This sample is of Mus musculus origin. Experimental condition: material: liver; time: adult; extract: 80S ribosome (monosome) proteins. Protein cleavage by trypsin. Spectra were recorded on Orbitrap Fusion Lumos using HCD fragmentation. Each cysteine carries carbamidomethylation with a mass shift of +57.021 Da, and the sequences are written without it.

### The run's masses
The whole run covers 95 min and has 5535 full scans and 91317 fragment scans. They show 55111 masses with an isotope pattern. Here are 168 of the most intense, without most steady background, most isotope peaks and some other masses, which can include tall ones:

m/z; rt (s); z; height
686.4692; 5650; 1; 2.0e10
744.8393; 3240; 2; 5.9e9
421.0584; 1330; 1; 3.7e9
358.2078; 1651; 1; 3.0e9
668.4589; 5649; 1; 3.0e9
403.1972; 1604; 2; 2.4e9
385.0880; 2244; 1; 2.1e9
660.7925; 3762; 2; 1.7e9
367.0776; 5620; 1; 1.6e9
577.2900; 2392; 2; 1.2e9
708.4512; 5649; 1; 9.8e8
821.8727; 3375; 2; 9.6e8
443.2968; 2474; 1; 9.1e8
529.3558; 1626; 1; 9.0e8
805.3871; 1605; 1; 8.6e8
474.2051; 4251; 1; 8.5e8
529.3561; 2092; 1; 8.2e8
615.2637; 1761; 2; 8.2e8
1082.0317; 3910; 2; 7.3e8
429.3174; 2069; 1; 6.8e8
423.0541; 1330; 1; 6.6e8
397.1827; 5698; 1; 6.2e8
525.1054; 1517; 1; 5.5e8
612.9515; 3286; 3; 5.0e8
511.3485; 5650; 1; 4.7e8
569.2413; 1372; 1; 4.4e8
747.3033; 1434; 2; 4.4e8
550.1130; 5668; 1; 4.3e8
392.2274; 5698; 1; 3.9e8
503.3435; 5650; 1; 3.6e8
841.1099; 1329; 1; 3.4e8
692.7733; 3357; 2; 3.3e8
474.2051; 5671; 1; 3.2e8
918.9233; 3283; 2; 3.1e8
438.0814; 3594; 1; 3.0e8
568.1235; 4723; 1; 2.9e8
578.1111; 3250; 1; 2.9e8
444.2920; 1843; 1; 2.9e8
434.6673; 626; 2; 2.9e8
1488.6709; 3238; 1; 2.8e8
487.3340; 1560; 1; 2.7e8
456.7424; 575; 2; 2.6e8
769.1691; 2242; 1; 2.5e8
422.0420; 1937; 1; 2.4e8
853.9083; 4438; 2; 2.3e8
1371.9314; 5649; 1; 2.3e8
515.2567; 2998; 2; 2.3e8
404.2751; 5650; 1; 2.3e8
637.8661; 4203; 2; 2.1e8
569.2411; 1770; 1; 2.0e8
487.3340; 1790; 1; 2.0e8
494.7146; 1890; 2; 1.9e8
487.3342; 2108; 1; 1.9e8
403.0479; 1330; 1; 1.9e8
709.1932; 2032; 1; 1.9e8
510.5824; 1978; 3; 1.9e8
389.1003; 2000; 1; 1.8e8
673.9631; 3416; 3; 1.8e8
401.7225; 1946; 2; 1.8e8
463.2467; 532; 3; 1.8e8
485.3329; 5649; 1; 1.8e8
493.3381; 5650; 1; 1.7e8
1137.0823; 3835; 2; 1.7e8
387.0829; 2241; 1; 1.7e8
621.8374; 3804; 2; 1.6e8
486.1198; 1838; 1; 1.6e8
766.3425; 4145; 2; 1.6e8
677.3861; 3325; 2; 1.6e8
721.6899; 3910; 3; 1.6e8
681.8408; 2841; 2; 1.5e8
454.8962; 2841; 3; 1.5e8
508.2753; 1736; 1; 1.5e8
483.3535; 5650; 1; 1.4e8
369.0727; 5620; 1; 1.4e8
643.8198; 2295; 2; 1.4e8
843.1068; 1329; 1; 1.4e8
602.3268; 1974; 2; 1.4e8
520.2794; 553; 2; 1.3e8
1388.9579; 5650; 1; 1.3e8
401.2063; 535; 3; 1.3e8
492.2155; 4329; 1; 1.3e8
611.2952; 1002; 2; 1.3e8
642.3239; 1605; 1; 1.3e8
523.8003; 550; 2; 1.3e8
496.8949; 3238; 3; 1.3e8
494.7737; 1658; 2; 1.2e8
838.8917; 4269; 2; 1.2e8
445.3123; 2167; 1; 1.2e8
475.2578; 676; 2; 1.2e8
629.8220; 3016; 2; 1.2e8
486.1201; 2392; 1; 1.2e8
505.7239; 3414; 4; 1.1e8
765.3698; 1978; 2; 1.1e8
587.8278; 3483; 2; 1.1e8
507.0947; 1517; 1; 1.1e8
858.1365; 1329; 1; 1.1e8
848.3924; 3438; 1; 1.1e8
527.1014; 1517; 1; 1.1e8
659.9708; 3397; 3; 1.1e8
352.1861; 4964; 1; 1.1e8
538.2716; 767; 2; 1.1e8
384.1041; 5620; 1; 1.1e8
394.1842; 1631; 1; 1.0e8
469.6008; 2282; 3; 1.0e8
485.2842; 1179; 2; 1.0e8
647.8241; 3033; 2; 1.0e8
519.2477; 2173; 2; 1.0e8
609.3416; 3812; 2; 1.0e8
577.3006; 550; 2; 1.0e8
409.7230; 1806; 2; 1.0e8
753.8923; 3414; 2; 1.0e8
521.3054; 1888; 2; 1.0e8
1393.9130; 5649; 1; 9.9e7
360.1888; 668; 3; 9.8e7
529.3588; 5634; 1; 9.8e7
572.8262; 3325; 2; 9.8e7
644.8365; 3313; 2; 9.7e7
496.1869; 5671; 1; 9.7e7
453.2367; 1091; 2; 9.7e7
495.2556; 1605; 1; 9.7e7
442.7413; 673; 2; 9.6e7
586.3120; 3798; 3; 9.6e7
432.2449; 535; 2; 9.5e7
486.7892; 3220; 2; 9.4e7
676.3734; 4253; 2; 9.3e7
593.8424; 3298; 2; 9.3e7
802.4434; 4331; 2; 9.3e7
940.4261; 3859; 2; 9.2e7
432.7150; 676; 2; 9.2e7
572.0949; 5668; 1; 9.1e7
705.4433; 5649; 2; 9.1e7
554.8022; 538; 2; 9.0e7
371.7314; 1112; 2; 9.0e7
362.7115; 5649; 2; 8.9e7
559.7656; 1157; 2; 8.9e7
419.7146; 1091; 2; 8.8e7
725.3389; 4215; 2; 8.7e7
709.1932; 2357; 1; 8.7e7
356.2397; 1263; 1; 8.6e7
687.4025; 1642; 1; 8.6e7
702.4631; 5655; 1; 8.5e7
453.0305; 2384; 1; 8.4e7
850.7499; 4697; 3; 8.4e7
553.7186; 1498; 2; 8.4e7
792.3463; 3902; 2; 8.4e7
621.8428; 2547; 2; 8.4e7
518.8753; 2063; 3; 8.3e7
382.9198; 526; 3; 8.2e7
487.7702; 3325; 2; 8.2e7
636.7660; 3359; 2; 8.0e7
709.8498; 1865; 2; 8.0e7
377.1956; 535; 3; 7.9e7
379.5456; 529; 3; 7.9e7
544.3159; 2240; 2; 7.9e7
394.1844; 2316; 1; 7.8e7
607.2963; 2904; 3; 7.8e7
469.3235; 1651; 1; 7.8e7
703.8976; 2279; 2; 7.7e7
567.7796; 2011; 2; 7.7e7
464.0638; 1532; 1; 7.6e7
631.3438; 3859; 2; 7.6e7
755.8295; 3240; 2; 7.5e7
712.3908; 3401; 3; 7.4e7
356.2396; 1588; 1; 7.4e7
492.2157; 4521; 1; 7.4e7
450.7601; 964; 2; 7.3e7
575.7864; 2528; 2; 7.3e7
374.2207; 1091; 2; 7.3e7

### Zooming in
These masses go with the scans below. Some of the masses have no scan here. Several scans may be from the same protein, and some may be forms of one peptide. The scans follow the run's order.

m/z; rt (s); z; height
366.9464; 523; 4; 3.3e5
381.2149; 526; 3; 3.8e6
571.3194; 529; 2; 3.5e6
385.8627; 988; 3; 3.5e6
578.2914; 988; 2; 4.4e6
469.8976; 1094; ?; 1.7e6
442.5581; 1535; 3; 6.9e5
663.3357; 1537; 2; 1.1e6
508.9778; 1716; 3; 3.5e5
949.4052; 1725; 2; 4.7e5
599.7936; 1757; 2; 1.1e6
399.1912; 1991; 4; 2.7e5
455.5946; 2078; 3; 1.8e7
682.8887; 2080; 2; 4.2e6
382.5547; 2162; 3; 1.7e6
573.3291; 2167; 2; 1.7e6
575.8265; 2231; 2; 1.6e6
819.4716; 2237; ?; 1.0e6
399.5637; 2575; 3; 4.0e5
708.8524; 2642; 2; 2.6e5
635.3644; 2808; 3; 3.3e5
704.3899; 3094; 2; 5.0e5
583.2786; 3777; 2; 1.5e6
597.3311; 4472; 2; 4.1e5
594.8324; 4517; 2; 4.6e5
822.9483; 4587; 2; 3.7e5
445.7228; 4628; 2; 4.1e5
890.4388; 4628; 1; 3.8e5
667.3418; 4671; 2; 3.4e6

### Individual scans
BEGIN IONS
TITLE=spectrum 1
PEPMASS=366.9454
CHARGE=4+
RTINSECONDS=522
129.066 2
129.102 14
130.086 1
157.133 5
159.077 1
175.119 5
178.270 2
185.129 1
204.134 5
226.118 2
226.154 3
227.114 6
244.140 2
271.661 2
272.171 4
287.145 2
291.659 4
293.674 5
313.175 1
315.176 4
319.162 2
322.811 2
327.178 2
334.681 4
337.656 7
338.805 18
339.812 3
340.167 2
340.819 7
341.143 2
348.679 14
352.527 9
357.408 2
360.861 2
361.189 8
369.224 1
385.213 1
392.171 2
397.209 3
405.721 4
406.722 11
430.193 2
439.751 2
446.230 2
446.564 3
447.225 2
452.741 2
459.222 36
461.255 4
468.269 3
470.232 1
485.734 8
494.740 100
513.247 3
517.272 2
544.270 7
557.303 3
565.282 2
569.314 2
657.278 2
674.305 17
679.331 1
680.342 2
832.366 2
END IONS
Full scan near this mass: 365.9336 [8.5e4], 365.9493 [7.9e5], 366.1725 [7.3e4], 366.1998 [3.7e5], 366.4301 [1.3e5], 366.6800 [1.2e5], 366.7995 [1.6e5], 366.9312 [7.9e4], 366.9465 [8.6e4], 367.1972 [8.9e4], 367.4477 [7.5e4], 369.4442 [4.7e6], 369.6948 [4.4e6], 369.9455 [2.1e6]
Top candidate: [Carbamyl]-RRPENPKPQDGK
Certainty: very low
Other possibilities: none found
Labelled peaks: 348.679 [b5++], 129.102 [y1-H2O+], 544.270 [y5+], 204.134 [y2+], 461.255 [b7++], 291.659 [b4++], 397.209 [b6++], 319.162 [y3+], 430.193 [y4-NH3+], 447.225 [y4+], 565.282 [b4-NH3+], 452.741 [b7-NH3++], 340.167 [b5-NH3++], 679.331 [b5-NH3+], 385.213 [y7++], 130.086 [y1-NH3+]

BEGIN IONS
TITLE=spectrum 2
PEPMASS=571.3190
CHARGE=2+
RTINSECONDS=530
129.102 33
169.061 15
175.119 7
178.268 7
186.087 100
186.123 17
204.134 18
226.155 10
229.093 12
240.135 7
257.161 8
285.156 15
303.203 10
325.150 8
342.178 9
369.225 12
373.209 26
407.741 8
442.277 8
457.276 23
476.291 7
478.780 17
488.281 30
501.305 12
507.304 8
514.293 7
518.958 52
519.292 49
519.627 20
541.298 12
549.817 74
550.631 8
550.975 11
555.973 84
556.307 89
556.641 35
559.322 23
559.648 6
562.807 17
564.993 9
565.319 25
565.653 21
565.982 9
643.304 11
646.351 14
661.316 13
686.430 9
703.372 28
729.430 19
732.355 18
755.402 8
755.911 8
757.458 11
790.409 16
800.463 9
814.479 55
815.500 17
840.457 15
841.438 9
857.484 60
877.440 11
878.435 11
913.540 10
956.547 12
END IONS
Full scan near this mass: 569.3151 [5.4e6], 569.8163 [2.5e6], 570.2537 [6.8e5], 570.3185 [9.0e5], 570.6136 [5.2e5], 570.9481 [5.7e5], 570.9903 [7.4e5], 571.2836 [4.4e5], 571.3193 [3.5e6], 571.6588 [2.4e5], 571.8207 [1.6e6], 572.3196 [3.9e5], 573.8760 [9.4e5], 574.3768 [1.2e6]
Top candidate: ANVGAGK[Carbamyl]KPKE
Certainty: fairly high
Other possibilities: none found
Labelled peaks: 186.087 [b2+], 857.484 [y8+], 373.209 [y3+], 729.430 [y6+], 562.807 [precursor-NH3++], 478.780 [y9++], 169.061 [b2-NH3+], 840.457 [y8-NH3+], 285.156 [b3+], 501.305 [y4+], 956.547 [y9+], 800.463 [y7+], 342.178 [b4+], 325.150 [b4-NH3+], 257.161 [a3+]

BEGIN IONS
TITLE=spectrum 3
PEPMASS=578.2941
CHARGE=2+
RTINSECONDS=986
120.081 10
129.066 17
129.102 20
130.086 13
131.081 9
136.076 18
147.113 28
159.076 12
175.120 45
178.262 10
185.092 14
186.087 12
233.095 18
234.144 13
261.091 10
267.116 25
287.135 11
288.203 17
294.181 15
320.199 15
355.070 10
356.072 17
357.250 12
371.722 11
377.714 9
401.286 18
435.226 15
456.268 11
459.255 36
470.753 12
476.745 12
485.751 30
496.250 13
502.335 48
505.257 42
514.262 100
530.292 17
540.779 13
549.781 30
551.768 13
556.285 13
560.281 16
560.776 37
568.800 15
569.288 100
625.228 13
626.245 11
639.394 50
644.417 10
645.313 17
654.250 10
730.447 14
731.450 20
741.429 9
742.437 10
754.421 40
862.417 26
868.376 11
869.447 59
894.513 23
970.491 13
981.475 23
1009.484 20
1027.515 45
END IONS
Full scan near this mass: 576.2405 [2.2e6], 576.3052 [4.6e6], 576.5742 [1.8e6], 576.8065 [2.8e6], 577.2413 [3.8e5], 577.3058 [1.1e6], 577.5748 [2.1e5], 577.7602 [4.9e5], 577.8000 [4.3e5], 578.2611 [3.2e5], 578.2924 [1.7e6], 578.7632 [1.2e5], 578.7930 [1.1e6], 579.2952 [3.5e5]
Top candidate: GAGTDDHTLIR
Certainty: fairly high
Other possibilities: none found
Labelled peaks: 569.288 [precursor-H2O++], 514.262 [y9++], 869.447 [y7+], 639.394 [y5+], 502.335 [y4+], 1027.515 [y9+], 175.120 [y1+], 505.257 [y9-H2O++], 754.421 [y6+], 485.751 [y8++], 549.781 [y10++], 401.286 [y3+], 129.066 [b2+], 288.203 [y2+], 320.199 [y5++], 435.226 [y7++], 970.491 [y8+], 540.779 [y10-H2O++], 159.076 [internal GT], 186.087 [b3+], 476.745 [y8-H2O++], 868.376 [b9+], 287.135 [b4+], 654.250 [b7+], 377.714 [y6++], 131.081 [internal GT-CO]

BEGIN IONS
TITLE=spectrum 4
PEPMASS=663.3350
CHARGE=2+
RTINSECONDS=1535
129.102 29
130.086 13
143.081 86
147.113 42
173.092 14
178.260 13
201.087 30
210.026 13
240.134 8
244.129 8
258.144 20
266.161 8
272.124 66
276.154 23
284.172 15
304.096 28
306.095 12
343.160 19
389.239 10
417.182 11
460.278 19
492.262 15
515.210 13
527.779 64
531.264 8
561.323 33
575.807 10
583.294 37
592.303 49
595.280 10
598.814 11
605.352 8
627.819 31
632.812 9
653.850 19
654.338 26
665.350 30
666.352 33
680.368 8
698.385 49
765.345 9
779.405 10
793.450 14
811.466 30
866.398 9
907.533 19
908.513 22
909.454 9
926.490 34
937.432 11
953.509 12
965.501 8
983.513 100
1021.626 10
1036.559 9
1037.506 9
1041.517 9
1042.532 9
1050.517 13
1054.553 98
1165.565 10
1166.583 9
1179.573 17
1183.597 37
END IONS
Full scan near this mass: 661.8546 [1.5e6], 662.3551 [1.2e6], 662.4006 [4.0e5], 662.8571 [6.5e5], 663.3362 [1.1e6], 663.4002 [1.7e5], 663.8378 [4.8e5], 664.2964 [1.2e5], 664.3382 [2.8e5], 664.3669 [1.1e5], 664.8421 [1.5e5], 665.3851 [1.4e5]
Top candidate: AAEAGDLHTALEK
Certainty: high
Other possibilities: none found
Labelled peaks: 983.513 [y9+], 1054.553 [y10+], 143.081 [b2+], 272.124 [b3+], 527.779 [y10++], 698.385 [y6+], 592.303 [y11++], 147.113 [y1+], 583.294 [y11-H2O++], 1183.597 [y11+], 926.490 [y8+], 561.323 [y5+], 627.819 [y12++], 811.466 [y7+], 201.087 [internal AE], 129.102 [y1-H2O+], 654.338 [precursor-H2O++], 276.154 [y2+], 258.144 [y2-H2O+], 343.160 [b4+], 460.278 [y4+], 1179.573 [b12+], 492.262 [y9++], 793.450 [y7-H2O+], 173.092 [internal TA], 1050.517 [b11+], 130.086 [y1-NH3+], 515.210 [b6+], 937.432 [b10+], 389.239 [y3+], 1166.583 [y11-NH3+], 909.454 [y8-NH3+], 866.398 [b9+], 765.345 [b8+], 680.368 [y6-H2O+], 244.129 [a3+], 965.501 [y9-H2O+]

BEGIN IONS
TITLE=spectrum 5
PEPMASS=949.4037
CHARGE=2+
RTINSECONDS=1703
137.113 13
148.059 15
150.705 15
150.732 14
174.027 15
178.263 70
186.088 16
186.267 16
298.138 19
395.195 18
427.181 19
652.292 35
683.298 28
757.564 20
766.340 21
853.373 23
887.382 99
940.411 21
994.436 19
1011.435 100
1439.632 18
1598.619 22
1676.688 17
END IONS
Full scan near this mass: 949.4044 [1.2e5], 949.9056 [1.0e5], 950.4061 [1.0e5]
Top candidate: AADPPAENSSAPEAEQGGAE
Certainty: fairly high
Other possibilities: none found
Labelled peaks: 1011.435 [b11+], 887.382 [y9+], 652.292 [b7+], 853.373 [b9+], 766.340 [b8+], 940.411 [b10+], 427.181 [internal PEAE], 395.195 [internal PPAE], 186.088 [internal QG], 148.059 [y1+]

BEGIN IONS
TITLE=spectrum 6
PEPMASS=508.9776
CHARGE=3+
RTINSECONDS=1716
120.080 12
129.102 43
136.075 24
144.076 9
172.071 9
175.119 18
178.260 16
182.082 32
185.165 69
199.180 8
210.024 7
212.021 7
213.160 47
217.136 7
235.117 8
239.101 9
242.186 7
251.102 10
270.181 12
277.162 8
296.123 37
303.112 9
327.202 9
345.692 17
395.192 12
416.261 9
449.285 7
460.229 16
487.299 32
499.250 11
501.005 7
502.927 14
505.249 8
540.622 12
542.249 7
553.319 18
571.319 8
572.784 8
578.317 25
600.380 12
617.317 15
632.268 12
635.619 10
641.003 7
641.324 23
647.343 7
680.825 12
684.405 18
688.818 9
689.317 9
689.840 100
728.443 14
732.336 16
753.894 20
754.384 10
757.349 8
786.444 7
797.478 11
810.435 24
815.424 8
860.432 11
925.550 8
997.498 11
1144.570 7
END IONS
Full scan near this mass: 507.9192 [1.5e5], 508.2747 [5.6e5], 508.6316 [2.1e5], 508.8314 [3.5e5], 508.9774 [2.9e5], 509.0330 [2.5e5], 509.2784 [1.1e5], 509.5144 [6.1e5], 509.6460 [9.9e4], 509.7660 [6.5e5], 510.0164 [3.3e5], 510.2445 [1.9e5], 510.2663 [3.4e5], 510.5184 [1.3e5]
Top candidate: KVNGTAIIQLPSKR
Certainty: fairly high
Other possibilities: none found
Labelled peaks: 487.299 [y4+], 175.119 [y1+], 684.405 [b7+], 728.443 [y6+], 600.380 [y5+], 925.550 [b9+], 571.319 [b6+], 277.162 [b6-H2O++]
Probably mixed in: NGMILKPHFHKDWQQR (4+, m/z 509.52): 172.071 [b2+], 303.112 [b3+], 617.317 [y4+], 997.498 [y7+], 1144.570 [y8+]

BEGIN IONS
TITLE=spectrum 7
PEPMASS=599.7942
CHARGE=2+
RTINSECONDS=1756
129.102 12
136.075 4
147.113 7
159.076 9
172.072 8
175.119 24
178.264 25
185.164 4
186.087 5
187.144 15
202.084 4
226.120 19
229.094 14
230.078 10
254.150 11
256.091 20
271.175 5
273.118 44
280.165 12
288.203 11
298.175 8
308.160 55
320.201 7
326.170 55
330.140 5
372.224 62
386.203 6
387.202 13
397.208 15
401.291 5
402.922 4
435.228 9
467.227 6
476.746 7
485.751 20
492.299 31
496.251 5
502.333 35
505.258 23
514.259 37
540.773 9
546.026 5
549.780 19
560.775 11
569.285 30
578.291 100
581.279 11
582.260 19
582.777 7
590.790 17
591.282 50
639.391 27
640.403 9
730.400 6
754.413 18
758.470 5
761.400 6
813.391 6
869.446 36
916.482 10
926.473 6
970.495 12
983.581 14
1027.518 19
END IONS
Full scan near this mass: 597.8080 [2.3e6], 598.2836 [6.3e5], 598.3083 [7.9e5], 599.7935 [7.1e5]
Compared with scan 3, this peptide measures about 43.00 Da heavier. The peaks in common include scan 3's y6+, y7+, y7++, y8+, y8++, y9+, y9++ and y10++. Shifted by that mass: that scan's b2+ to 172.072, b3+ to 229.094, b4+ to 330.140.
Top candidate: [Carbamyl]-GAGTDDHTLIR
Certainty: fairly high
Other possibilities: none found
Labelled peaks: 591.282 [precursor-NH3++], 514.259 [y9++], 869.446 [y7+], 502.333 [y4+], 639.391 [y5+], 175.119 [y1+], 505.258 [y9-H2O++], 485.751 [y8++], 1027.518 [y9+], 549.780 [y10++], 754.413 [y6+], 590.790 [precursor-H2O++], 229.094 [b3+], 970.495 [y8+], 288.203 [y2+], 540.773 [y10-H2O++], 435.228 [y7++], 172.072 [b2+], 320.201 [y5++], 476.746 [y8-H2O++], 467.227 [internal DHTL], 330.140 [b4+], 401.291 [y3+], 271.175 [y2-NH3+]

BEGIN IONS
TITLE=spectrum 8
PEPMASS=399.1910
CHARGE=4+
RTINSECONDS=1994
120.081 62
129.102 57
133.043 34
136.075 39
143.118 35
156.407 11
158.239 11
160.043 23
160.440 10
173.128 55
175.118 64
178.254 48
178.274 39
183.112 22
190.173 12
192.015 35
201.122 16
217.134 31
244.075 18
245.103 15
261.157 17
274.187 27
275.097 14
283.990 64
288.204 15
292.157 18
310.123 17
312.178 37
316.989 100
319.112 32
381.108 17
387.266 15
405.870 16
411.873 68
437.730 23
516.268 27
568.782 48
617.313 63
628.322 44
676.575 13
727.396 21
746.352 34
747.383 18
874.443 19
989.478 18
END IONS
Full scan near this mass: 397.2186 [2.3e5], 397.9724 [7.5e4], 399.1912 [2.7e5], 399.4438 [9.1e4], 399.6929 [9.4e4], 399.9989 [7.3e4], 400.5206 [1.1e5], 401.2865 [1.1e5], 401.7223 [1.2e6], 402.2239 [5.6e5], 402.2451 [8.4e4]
Top candidate: CTVPFDKETGFHR
Certainty: high
Other possibilities: none found
Labelled peaks: 411.873 [y10+++], 175.118 [y1+], 617.313 [y5+], 120.081 [immonium F], 568.782 [y9++], 312.178 [y2+], 133.043 [a1+], 746.352 [y6+], 516.268 [y4+], 437.730 [y7++], 874.443 [y7+], 244.075 [b2-H2O+], 989.478 [y8+], 292.157 [y7+++]

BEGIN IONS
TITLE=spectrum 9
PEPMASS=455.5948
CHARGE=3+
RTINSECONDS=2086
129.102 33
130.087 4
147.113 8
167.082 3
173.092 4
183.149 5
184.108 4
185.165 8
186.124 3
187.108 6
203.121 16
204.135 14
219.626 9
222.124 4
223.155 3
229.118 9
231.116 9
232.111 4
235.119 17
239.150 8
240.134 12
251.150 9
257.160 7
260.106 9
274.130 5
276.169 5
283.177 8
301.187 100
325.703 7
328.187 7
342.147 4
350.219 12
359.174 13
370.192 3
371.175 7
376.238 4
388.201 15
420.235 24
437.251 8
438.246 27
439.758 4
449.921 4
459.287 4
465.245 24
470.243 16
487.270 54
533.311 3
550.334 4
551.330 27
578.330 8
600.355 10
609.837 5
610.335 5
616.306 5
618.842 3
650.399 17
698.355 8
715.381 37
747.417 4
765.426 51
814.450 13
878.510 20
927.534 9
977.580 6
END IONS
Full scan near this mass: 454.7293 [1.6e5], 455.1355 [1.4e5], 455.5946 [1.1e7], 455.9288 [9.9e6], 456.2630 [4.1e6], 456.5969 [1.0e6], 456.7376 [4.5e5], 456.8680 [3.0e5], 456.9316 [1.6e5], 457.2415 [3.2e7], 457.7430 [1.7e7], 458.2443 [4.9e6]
Top candidate: KQMVIDVLHPGK
Certainty: high
Other possibilities: none found
Labelled peaks: 301.187 [y3+], 487.270 [b4+], 765.426 [y7+], 715.381 [b6+], 129.102 [y1-H2O+], 438.246 [y4+], 551.330 [y5+], 420.235 [y4-H2O+], 465.245 [internal DVLH], 878.510 [y8+], 235.119 [internal HP], 650.399 [y6+], 470.243 [b4-NH3+], 203.121 [internal MV-CO], 388.201 [b3+], 204.135 [y2+], 359.174 [internal QMV], 814.450 [b7+], 240.134 [b2-NH3+], 350.219 [internal VLH], 600.355 [b5+], 229.118 [internal ID], 251.150 [internal LH], 927.534 [b8+], 231.116 [internal MV], 219.626 [y4++], 260.106 [internal QM], 147.113 [y1+], 698.355 [b6-NH3+], 283.177 [y3-H2O+], 239.150 [b2-H2O+], 257.160 [b2+], 328.187 [internal VID], 371.175 [b3-NH3+], 325.703 [y6++], 187.108 [y2-NH3+], 977.580 [y9+], 276.169 [y5++], 610.335 [y11-NH3++], 609.837 [b11++], 232.111 [internal QM-CO], 439.758 [y8++], 449.921 [precursor-NH3+++], 747.417 [y7-H2O+], 130.087 [y1-NH3+], 186.124 [y2-H2O+], 370.192 [b3-H2O+], 223.155 [internal LH-CO], 618.842 [y11++]

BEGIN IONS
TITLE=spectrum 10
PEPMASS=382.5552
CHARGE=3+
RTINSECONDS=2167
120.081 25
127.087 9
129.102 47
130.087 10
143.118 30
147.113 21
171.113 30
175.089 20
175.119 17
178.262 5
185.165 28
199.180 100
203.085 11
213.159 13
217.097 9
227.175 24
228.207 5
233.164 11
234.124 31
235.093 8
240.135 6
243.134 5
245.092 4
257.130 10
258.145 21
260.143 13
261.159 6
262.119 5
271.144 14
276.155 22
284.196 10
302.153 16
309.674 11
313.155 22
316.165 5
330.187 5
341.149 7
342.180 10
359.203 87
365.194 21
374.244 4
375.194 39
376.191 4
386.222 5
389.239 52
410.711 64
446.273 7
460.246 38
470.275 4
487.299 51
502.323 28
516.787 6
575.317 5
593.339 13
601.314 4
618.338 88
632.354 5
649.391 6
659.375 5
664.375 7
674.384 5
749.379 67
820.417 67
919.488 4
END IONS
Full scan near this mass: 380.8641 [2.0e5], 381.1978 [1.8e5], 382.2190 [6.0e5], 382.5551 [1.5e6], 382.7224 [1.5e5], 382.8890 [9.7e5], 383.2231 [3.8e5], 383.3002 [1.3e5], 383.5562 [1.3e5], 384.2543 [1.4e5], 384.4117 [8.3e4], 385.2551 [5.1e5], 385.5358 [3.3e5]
Top candidate: LIVAMMKPSR
Certainty: high
Other possibilities: none found
Labelled peaks: 199.180 [a2+], 618.338 [y5+], 359.203 [y3+], 820.417 [y7+], 749.379 [y6+], 410.711 [y7++], 487.299 [y4+], 375.194 [y6++], 460.246 [y8++], 143.118 [internal VA-CO], 171.113 [internal VA], 185.165 [internal IV-CO], 227.175 [b2+], 175.089 [internal AM-CO], 175.119 [y1+], 302.153 [internal VAM], 260.143 [internal MK], 213.159 [internal IV], 309.674 [y5++], 203.085 [internal AM], 342.180 [y3-NH3+], 284.196 [internal IVA], 516.787 [y9++], 601.314 [y5-NH3+], 919.488 [y8+], 470.275 [y4-NH3+]

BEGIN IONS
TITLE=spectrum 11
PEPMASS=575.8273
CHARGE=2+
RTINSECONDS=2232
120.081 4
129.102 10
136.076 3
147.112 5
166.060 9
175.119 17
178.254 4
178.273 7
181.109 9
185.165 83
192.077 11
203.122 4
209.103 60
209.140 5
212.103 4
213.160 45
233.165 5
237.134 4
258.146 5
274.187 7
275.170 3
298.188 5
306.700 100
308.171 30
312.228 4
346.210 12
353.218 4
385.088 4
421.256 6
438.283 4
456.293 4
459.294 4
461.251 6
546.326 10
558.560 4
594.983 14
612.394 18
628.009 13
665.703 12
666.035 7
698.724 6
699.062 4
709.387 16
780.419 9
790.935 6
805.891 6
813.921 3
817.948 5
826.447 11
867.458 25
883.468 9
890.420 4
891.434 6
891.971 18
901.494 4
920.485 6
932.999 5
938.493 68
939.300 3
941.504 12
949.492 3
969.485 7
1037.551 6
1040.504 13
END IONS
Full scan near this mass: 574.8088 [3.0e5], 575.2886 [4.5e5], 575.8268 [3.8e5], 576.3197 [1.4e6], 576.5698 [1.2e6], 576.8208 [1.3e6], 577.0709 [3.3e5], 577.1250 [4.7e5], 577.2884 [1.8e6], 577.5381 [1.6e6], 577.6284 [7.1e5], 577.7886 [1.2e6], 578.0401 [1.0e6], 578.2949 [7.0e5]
Top candidate: LVASAYSIAQK
Certainty: high
Other possibilities: none found
Labelled peaks: 185.165 [a2+], 938.493 [y9+], 213.160 [b2+], 867.458 [y8+], 709.387 [y6+], 346.210 [y3+], 129.102 [y1-H2O+], 546.326 [y5+], 780.419 [y7+], 920.485 [y9-H2O+], 1037.551 [y10+], 147.112 [y1+], 258.146 [y2-NH3+], 353.218 [b4-H2O+], 459.294 [y4+], 136.076 [immonium Y], 275.170 [y2+]

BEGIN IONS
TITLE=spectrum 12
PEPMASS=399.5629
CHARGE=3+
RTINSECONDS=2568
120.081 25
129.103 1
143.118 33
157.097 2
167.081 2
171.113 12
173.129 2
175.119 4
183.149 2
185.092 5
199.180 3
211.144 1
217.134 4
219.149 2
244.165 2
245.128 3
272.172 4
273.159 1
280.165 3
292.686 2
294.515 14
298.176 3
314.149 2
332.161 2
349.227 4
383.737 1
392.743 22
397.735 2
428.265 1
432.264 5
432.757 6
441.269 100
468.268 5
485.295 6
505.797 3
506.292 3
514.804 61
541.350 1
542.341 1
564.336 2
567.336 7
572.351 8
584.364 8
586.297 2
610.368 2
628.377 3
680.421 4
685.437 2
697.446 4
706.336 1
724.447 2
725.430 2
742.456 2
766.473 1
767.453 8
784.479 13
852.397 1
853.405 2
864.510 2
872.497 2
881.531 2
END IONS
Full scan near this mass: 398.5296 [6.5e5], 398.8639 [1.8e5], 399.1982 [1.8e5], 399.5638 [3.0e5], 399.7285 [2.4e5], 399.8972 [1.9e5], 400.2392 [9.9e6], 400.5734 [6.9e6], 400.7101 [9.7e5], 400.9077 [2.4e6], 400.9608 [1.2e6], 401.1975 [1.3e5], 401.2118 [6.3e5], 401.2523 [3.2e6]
Top candidate: QEPGSLRRPR isolated at M+1
Certainty: low
Other possibilities: QEGPSLRRPR isolated at M+1 (very low)
The order of two neighbouring residues is in doubt.
Labelled peaks, assuming the first: 392.743 [y6++], 784.479 [y6+], 767.453 [y6-NH3+], 584.364 [y4+], 567.336 [y4-NH3+], 697.446 [y5+], 349.227 [y5++], 175.119 [y1+], 680.421 [y5-NH3+], 292.686 [y4++], 428.265 [y3+], 383.737 [y6-H2O++], 766.473 [y6-H2O+]

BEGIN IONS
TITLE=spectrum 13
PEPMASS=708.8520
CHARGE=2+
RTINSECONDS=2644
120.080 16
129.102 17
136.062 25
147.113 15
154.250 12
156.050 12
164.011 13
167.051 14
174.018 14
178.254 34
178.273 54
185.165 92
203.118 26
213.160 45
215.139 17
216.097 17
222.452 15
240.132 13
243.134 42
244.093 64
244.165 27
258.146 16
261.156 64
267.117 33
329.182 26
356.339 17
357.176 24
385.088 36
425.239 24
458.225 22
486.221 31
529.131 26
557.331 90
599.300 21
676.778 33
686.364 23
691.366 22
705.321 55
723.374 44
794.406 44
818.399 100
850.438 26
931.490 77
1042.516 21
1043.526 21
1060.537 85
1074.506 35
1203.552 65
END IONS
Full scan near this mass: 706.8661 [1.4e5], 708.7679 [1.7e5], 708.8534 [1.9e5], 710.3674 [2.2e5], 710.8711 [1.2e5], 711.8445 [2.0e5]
Top candidate: GGEIEILNNTDNK
Certainty: high
Other possibilities: none found
Labelled peaks: 818.399 [y7+], 1060.537 [y9+], 931.490 [y8+], 261.156 [y2+], 244.093 [b3+], 705.321 [y6+], 486.221 [b5+], 329.182 [a4+], 357.176 [b4+], 458.225 [a5+], 1043.526 [y9-H2O+ isotope], 1042.516 [y9-H2O+], 599.300 [b6+], 129.102 [y1-H2O+], 216.097 [a3+], 147.113 [y1+]

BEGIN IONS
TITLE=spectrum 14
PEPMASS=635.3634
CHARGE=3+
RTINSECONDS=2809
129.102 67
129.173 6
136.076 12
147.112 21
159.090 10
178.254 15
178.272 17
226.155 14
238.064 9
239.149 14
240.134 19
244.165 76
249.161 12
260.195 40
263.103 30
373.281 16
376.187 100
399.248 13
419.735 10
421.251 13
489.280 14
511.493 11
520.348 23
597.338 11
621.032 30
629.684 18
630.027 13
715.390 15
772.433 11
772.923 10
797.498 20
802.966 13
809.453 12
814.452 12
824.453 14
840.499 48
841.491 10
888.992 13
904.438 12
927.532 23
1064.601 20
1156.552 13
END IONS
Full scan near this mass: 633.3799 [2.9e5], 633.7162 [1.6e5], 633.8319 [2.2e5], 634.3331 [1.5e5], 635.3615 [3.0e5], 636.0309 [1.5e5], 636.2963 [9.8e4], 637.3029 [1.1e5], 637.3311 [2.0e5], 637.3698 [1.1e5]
Top candidate: KQMVIDVLHPGK[Carbamyl]ATVPK
Certainty: very low
Other possibilities: none found
Labelled peaks: 244.165 [y2+], 129.102 [y1-H2O+], 840.499 [y8+], 927.532 [b8+], 147.112 [y1+], 1064.601 [b9+], 240.134 [b2-NH3+], 629.684 [precursor-NH3+++], 715.390 [b6+], 489.280 [y9++], 824.453 [y15++], 239.149 [b2-H2O+], 226.155 [y2-H2O+], 249.161 [y5-H2O++], 814.452 [b7+], 597.338 [internal PGK[Carbamyl]ATV], 772.433 [b14-H2O++], 772.923 [b14-NH3++]

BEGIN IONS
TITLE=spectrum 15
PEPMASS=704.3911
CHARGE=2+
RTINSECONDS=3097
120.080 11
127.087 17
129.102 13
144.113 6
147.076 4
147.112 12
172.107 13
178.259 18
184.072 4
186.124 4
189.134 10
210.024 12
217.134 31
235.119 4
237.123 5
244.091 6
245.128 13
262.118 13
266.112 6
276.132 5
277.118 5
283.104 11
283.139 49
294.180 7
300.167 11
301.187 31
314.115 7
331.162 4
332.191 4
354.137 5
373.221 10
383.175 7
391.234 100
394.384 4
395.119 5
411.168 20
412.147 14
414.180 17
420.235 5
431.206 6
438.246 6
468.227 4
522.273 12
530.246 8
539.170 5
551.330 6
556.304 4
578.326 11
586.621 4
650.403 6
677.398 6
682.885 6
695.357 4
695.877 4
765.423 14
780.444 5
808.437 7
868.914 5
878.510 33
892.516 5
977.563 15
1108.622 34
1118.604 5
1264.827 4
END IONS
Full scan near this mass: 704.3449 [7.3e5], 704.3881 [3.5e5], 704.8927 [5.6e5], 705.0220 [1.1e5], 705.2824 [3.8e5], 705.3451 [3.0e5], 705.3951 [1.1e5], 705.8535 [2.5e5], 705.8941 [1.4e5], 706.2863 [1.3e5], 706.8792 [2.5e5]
Against scan 9, the neutral mass is about 43.01 Da heavier. Shared peaks include that scan's y1+, y3+, y4+, y5+, y6+, y7+, y8+ and y9+. Moved by the same mass: scan 9's b2+ to 300.167, b3+ to 431.206.
Top candidate: K[Carbamyl]QMVIDVLHPGK
Certainty: low
Other possibilities: [Carbamyl]-KQMVIDVLHPGK (low)
Same sequence; the site is what is uncertain.
Labelled peaks, assuming the first: 283.139 [b2-NH3+], 1108.622 [y10+], 878.510 [y8+], 301.187 [y3+], 414.180 [b3-NH3+], 977.563 [y9+], 765.423 [y7+], 129.102 [y1-H2O+], 147.112 [y1+], 300.167 [b2+], 431.206 [b3+], 551.330 [y5+], 144.113 [a1+], 438.246 [y4+], 650.403 [y6+], 420.235 [y4-H2O+], 186.124 [y2-H2O+], 695.877 [precursor-NH3++]

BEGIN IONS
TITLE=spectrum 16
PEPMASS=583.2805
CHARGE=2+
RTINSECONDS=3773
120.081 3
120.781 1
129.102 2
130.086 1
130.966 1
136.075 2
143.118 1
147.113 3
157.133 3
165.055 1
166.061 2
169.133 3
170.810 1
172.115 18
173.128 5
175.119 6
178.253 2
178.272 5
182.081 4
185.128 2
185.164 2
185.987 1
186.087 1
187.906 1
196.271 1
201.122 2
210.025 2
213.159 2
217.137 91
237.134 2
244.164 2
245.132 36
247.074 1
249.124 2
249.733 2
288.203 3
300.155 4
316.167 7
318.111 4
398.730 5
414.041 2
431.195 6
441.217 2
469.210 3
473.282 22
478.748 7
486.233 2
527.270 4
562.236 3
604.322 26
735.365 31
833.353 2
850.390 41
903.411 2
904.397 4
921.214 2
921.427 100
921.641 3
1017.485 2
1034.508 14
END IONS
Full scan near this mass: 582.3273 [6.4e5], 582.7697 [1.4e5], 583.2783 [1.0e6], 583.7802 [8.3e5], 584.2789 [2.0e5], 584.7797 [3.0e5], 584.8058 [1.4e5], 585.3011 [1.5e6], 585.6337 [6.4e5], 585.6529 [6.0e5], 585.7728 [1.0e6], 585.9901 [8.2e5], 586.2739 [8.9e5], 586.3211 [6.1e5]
Top candidate: MLADMMGQLR
Certainty: high
Other possibilities: none found
Labelled peaks: 921.427 [y8+], 217.137 [a2+], 850.390 [y7+], 245.132 [b2+], 735.365 [y6+], 604.322 [y5+], 473.282 [y4+], 1034.508 [y9+], 316.167 [b3+], 175.119 [y1+], 431.195 [b4+], 318.111 [internal ADM], 300.155 [internal LAD], 904.397 [y8-NH3+], 288.203 [y2+], 562.236 [b5+], 157.133 [internal LA-CO], 185.128 [internal LA], 903.411 [y8-H2O+], 1017.485 [y9-NH3+], 247.074 [internal DM], 186.087 [internal GQ]

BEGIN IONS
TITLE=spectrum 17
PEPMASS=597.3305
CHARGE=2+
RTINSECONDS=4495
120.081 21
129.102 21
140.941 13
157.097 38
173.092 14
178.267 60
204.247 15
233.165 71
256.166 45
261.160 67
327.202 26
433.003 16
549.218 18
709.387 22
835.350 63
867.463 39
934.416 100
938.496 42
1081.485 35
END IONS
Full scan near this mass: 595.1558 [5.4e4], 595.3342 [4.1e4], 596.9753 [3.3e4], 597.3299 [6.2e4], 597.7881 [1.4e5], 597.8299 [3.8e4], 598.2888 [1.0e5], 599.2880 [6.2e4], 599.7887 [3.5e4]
Top candidate: [Carbamyl]-LVASAYSIAQK
Certainty: low
Other possibilities: none found
Labelled peaks: 256.166 [b2+], 938.496 [y9+], 867.463 [y8+], 157.097 [b1+], 327.202 [b3+], 709.387 [y6+], 129.102 [a1+]

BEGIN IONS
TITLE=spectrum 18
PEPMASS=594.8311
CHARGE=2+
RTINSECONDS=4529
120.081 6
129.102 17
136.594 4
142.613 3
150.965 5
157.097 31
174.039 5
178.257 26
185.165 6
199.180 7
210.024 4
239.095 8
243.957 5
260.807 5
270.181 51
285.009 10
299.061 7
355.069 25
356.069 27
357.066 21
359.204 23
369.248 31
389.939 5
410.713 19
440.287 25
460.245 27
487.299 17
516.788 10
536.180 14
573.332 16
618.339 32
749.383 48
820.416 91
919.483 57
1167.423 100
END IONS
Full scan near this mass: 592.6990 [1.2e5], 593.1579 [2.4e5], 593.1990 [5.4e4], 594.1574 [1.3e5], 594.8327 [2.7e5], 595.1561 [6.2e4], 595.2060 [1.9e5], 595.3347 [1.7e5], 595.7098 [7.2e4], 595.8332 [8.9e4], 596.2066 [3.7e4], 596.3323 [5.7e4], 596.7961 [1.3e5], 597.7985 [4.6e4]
Against scan 10, this peptide measures about 43.00 Da heavier. Shared peaks include scan 10's y4+, y5+, y6+, y7+, y7++, y8+, y8++ and y9++. Moved by the same mass: that scan's b2+ to 270.181.
Top candidate: [Carbamyl]-LIVAMMKPSR
Certainty: fairly high
Other possibilities: none found
Labelled peaks: 820.416 [y7+], 919.483 [y8+], 270.181 [b2+], 749.383 [y6+], 618.339 [y5+], 157.097 [b1+], 369.248 [b3+], 460.245 [y8++], 440.287 [b4+], 359.204 [y3+], 410.713 [y7++], 129.102 [a1+], 487.299 [y4+], 516.788 [y9++]

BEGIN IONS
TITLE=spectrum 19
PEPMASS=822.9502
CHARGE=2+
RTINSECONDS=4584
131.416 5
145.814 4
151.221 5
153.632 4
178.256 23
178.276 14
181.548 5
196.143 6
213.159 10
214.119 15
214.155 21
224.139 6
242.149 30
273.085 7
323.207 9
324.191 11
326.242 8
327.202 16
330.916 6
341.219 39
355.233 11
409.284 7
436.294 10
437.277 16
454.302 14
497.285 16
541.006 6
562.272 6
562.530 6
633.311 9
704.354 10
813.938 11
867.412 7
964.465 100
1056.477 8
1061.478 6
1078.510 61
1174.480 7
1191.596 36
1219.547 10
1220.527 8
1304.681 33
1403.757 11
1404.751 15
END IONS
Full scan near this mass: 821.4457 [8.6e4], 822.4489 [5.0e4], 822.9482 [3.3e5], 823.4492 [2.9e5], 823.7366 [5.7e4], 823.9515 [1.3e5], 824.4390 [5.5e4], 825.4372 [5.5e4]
Top candidate: QLVLLNPYAALCNR
Certainty: high
Other possibilities: none found
Labelled peaks: 964.465 [y8+], 1078.510 [y9+], 341.219 [b3+], 1191.596 [y10+], 1304.681 [y11+], 242.149 [b2+], 214.155 [a2+], 437.277 [b4-NH3+], 1404.751 [y12+ isotope], 454.302 [b4+], 813.938 [precursor-H2O++], 1403.757 [y12+], 324.191 [b3-NH3+], 704.354 [y6+], 436.294 [b4-H2O+], 213.159 [internal LV], 633.311 [y5+], 323.207 [b3-H2O+], 326.242 [internal LVL], 867.412 [y7+], 224.139 [b2-H2O+], 1061.478 [y9-NH3+], 562.272 [y4+]

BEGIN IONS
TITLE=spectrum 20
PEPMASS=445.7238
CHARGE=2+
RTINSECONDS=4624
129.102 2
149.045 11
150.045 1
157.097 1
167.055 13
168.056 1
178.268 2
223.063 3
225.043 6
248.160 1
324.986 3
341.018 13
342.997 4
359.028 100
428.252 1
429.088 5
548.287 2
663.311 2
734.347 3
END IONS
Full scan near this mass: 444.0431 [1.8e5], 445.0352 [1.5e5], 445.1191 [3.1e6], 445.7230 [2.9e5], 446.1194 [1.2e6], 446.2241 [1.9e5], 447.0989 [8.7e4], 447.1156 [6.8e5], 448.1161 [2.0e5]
Top candidate: GVADMLER
Certainty: fairly high
Other possibilities: none found
Labelled peaks: 734.347 [y6+], 663.311 [y5+], 129.102 [a2+], 548.287 [y4+], 157.097 [b2+]

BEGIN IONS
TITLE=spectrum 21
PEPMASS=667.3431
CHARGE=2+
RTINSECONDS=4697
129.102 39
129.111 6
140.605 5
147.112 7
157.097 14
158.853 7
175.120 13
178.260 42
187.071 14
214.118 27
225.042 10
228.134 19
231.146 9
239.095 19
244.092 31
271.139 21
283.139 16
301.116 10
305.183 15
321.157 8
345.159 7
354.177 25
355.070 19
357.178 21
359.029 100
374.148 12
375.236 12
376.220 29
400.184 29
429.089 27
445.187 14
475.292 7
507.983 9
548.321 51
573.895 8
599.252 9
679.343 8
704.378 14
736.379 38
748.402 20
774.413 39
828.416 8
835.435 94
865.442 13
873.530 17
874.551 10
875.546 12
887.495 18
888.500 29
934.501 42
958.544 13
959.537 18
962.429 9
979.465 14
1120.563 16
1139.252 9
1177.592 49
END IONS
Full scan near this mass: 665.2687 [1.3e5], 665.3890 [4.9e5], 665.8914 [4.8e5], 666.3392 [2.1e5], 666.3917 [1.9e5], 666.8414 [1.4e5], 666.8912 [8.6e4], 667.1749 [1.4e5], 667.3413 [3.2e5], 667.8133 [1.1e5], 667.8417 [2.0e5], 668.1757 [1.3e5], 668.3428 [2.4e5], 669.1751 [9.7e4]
Top candidate: [Carbamyl]-LGGEVSCLVAGTK
Certainty: medium
Other possibilities: none found
Labelled peaks: 835.435 [y8+], 1177.592 [y12+], 934.501 [y9+], 129.102 [a1+], 244.092 [internal GGE], 400.184 [b4+], 376.220 [y4+], 214.118 [b2+], 271.139 [b3+], 748.402 [y7+], 228.134 [internal VAG], 1120.563 [y11+], 305.183 [y3+], 157.097 [b1+], 147.112 [y1+], 475.292 [y5+]

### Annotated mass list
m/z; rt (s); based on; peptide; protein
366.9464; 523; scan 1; [Carbamyl]-RRPENPKPQDGK (only a guess); Ybx1, if the peptide is right
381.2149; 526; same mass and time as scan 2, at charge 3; ANVGAGK[Carbamyl]KPKE; Rps24
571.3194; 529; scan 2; ANVGAGK[Carbamyl]KPKE; Rps24
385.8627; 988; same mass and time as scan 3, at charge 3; GAGTDDHTLIR; Anxa5
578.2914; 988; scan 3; GAGTDDHTLIR; Anxa5
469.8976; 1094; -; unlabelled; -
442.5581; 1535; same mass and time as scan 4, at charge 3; AAEAGDLHTALEK; Ttc36
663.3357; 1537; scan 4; AAEAGDLHTALEK; Ttc36
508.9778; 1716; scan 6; KVNGTAIIQLPSKR; Mrpl2
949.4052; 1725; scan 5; AADPPAENSSAPEAEQGGAE; Ybx1
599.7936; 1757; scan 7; [Carbamyl]-GAGTDDHTLIR; Anxa5
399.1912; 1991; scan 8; CTVPFDKETGFHR; Slirp
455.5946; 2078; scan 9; KQMVIDVLHPGK; Rps24
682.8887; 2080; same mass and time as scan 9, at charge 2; KQMVIDVLHPGK; Rps24
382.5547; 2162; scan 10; LIVAMMKPSR; Anxa5
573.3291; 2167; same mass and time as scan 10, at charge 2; LIVAMMKPSR; Anxa5
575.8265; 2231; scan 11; LVASAYSIAQK; Bpnt1
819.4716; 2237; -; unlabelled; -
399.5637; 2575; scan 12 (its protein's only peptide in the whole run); QEPGSLRRPR isolated at M+1 (uncertain); Oprd1, if the peptide is right (rests on one peptide)
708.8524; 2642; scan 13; GGEIEILNNTDNK; Iqgap2
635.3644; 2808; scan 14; KQMVIDVLHPGK[Carbamyl]ATVPK (only a guess); Rps24, if the peptide is right
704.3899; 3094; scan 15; K[Carbamyl]QMVIDVLHPGK (site uncertain); Rps24
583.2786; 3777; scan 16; MLADMMGQLR; Ttc36
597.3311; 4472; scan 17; [Carbamyl]-LVASAYSIAQK (only a guess); Bpnt1, if the peptide is right
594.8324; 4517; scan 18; [Carbamyl]-LIVAMMKPSR; Anxa5
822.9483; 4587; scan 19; QLVLLNPYAALCNR; Ttc36
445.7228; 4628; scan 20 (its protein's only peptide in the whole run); GVADMLER; Ints14 (rests on one peptide)
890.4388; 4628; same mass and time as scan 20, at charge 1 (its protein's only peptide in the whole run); GVADMLER; Ints14 (rests on one peptide)
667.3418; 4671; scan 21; [Carbamyl]-LGGEVSCLVAGTK (uncertain); Etfa, if the peptide is right

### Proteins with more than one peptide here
- Scans 2, 9 and 15: 2 peptides of Small ribosomal subunit protein eS24 (Rps24, P62849). These scans cover residues 21-32 and 123-133 of its 133 residues. Scan 14 may belong here too.
- Scans 3, 7, 10 and 18: 2 peptides of Annexin A5 (Anxa5, P48036). These scans cover residues 78-87 and 259-269 of its 319 residues.
- Scans 4, 16 and 19: 3 peptides of Tetratricopeptide repeat protein 36 (Ttc36, Q8VBW8). These scans cover residues 58-70 and 157-180 of its 186 residues.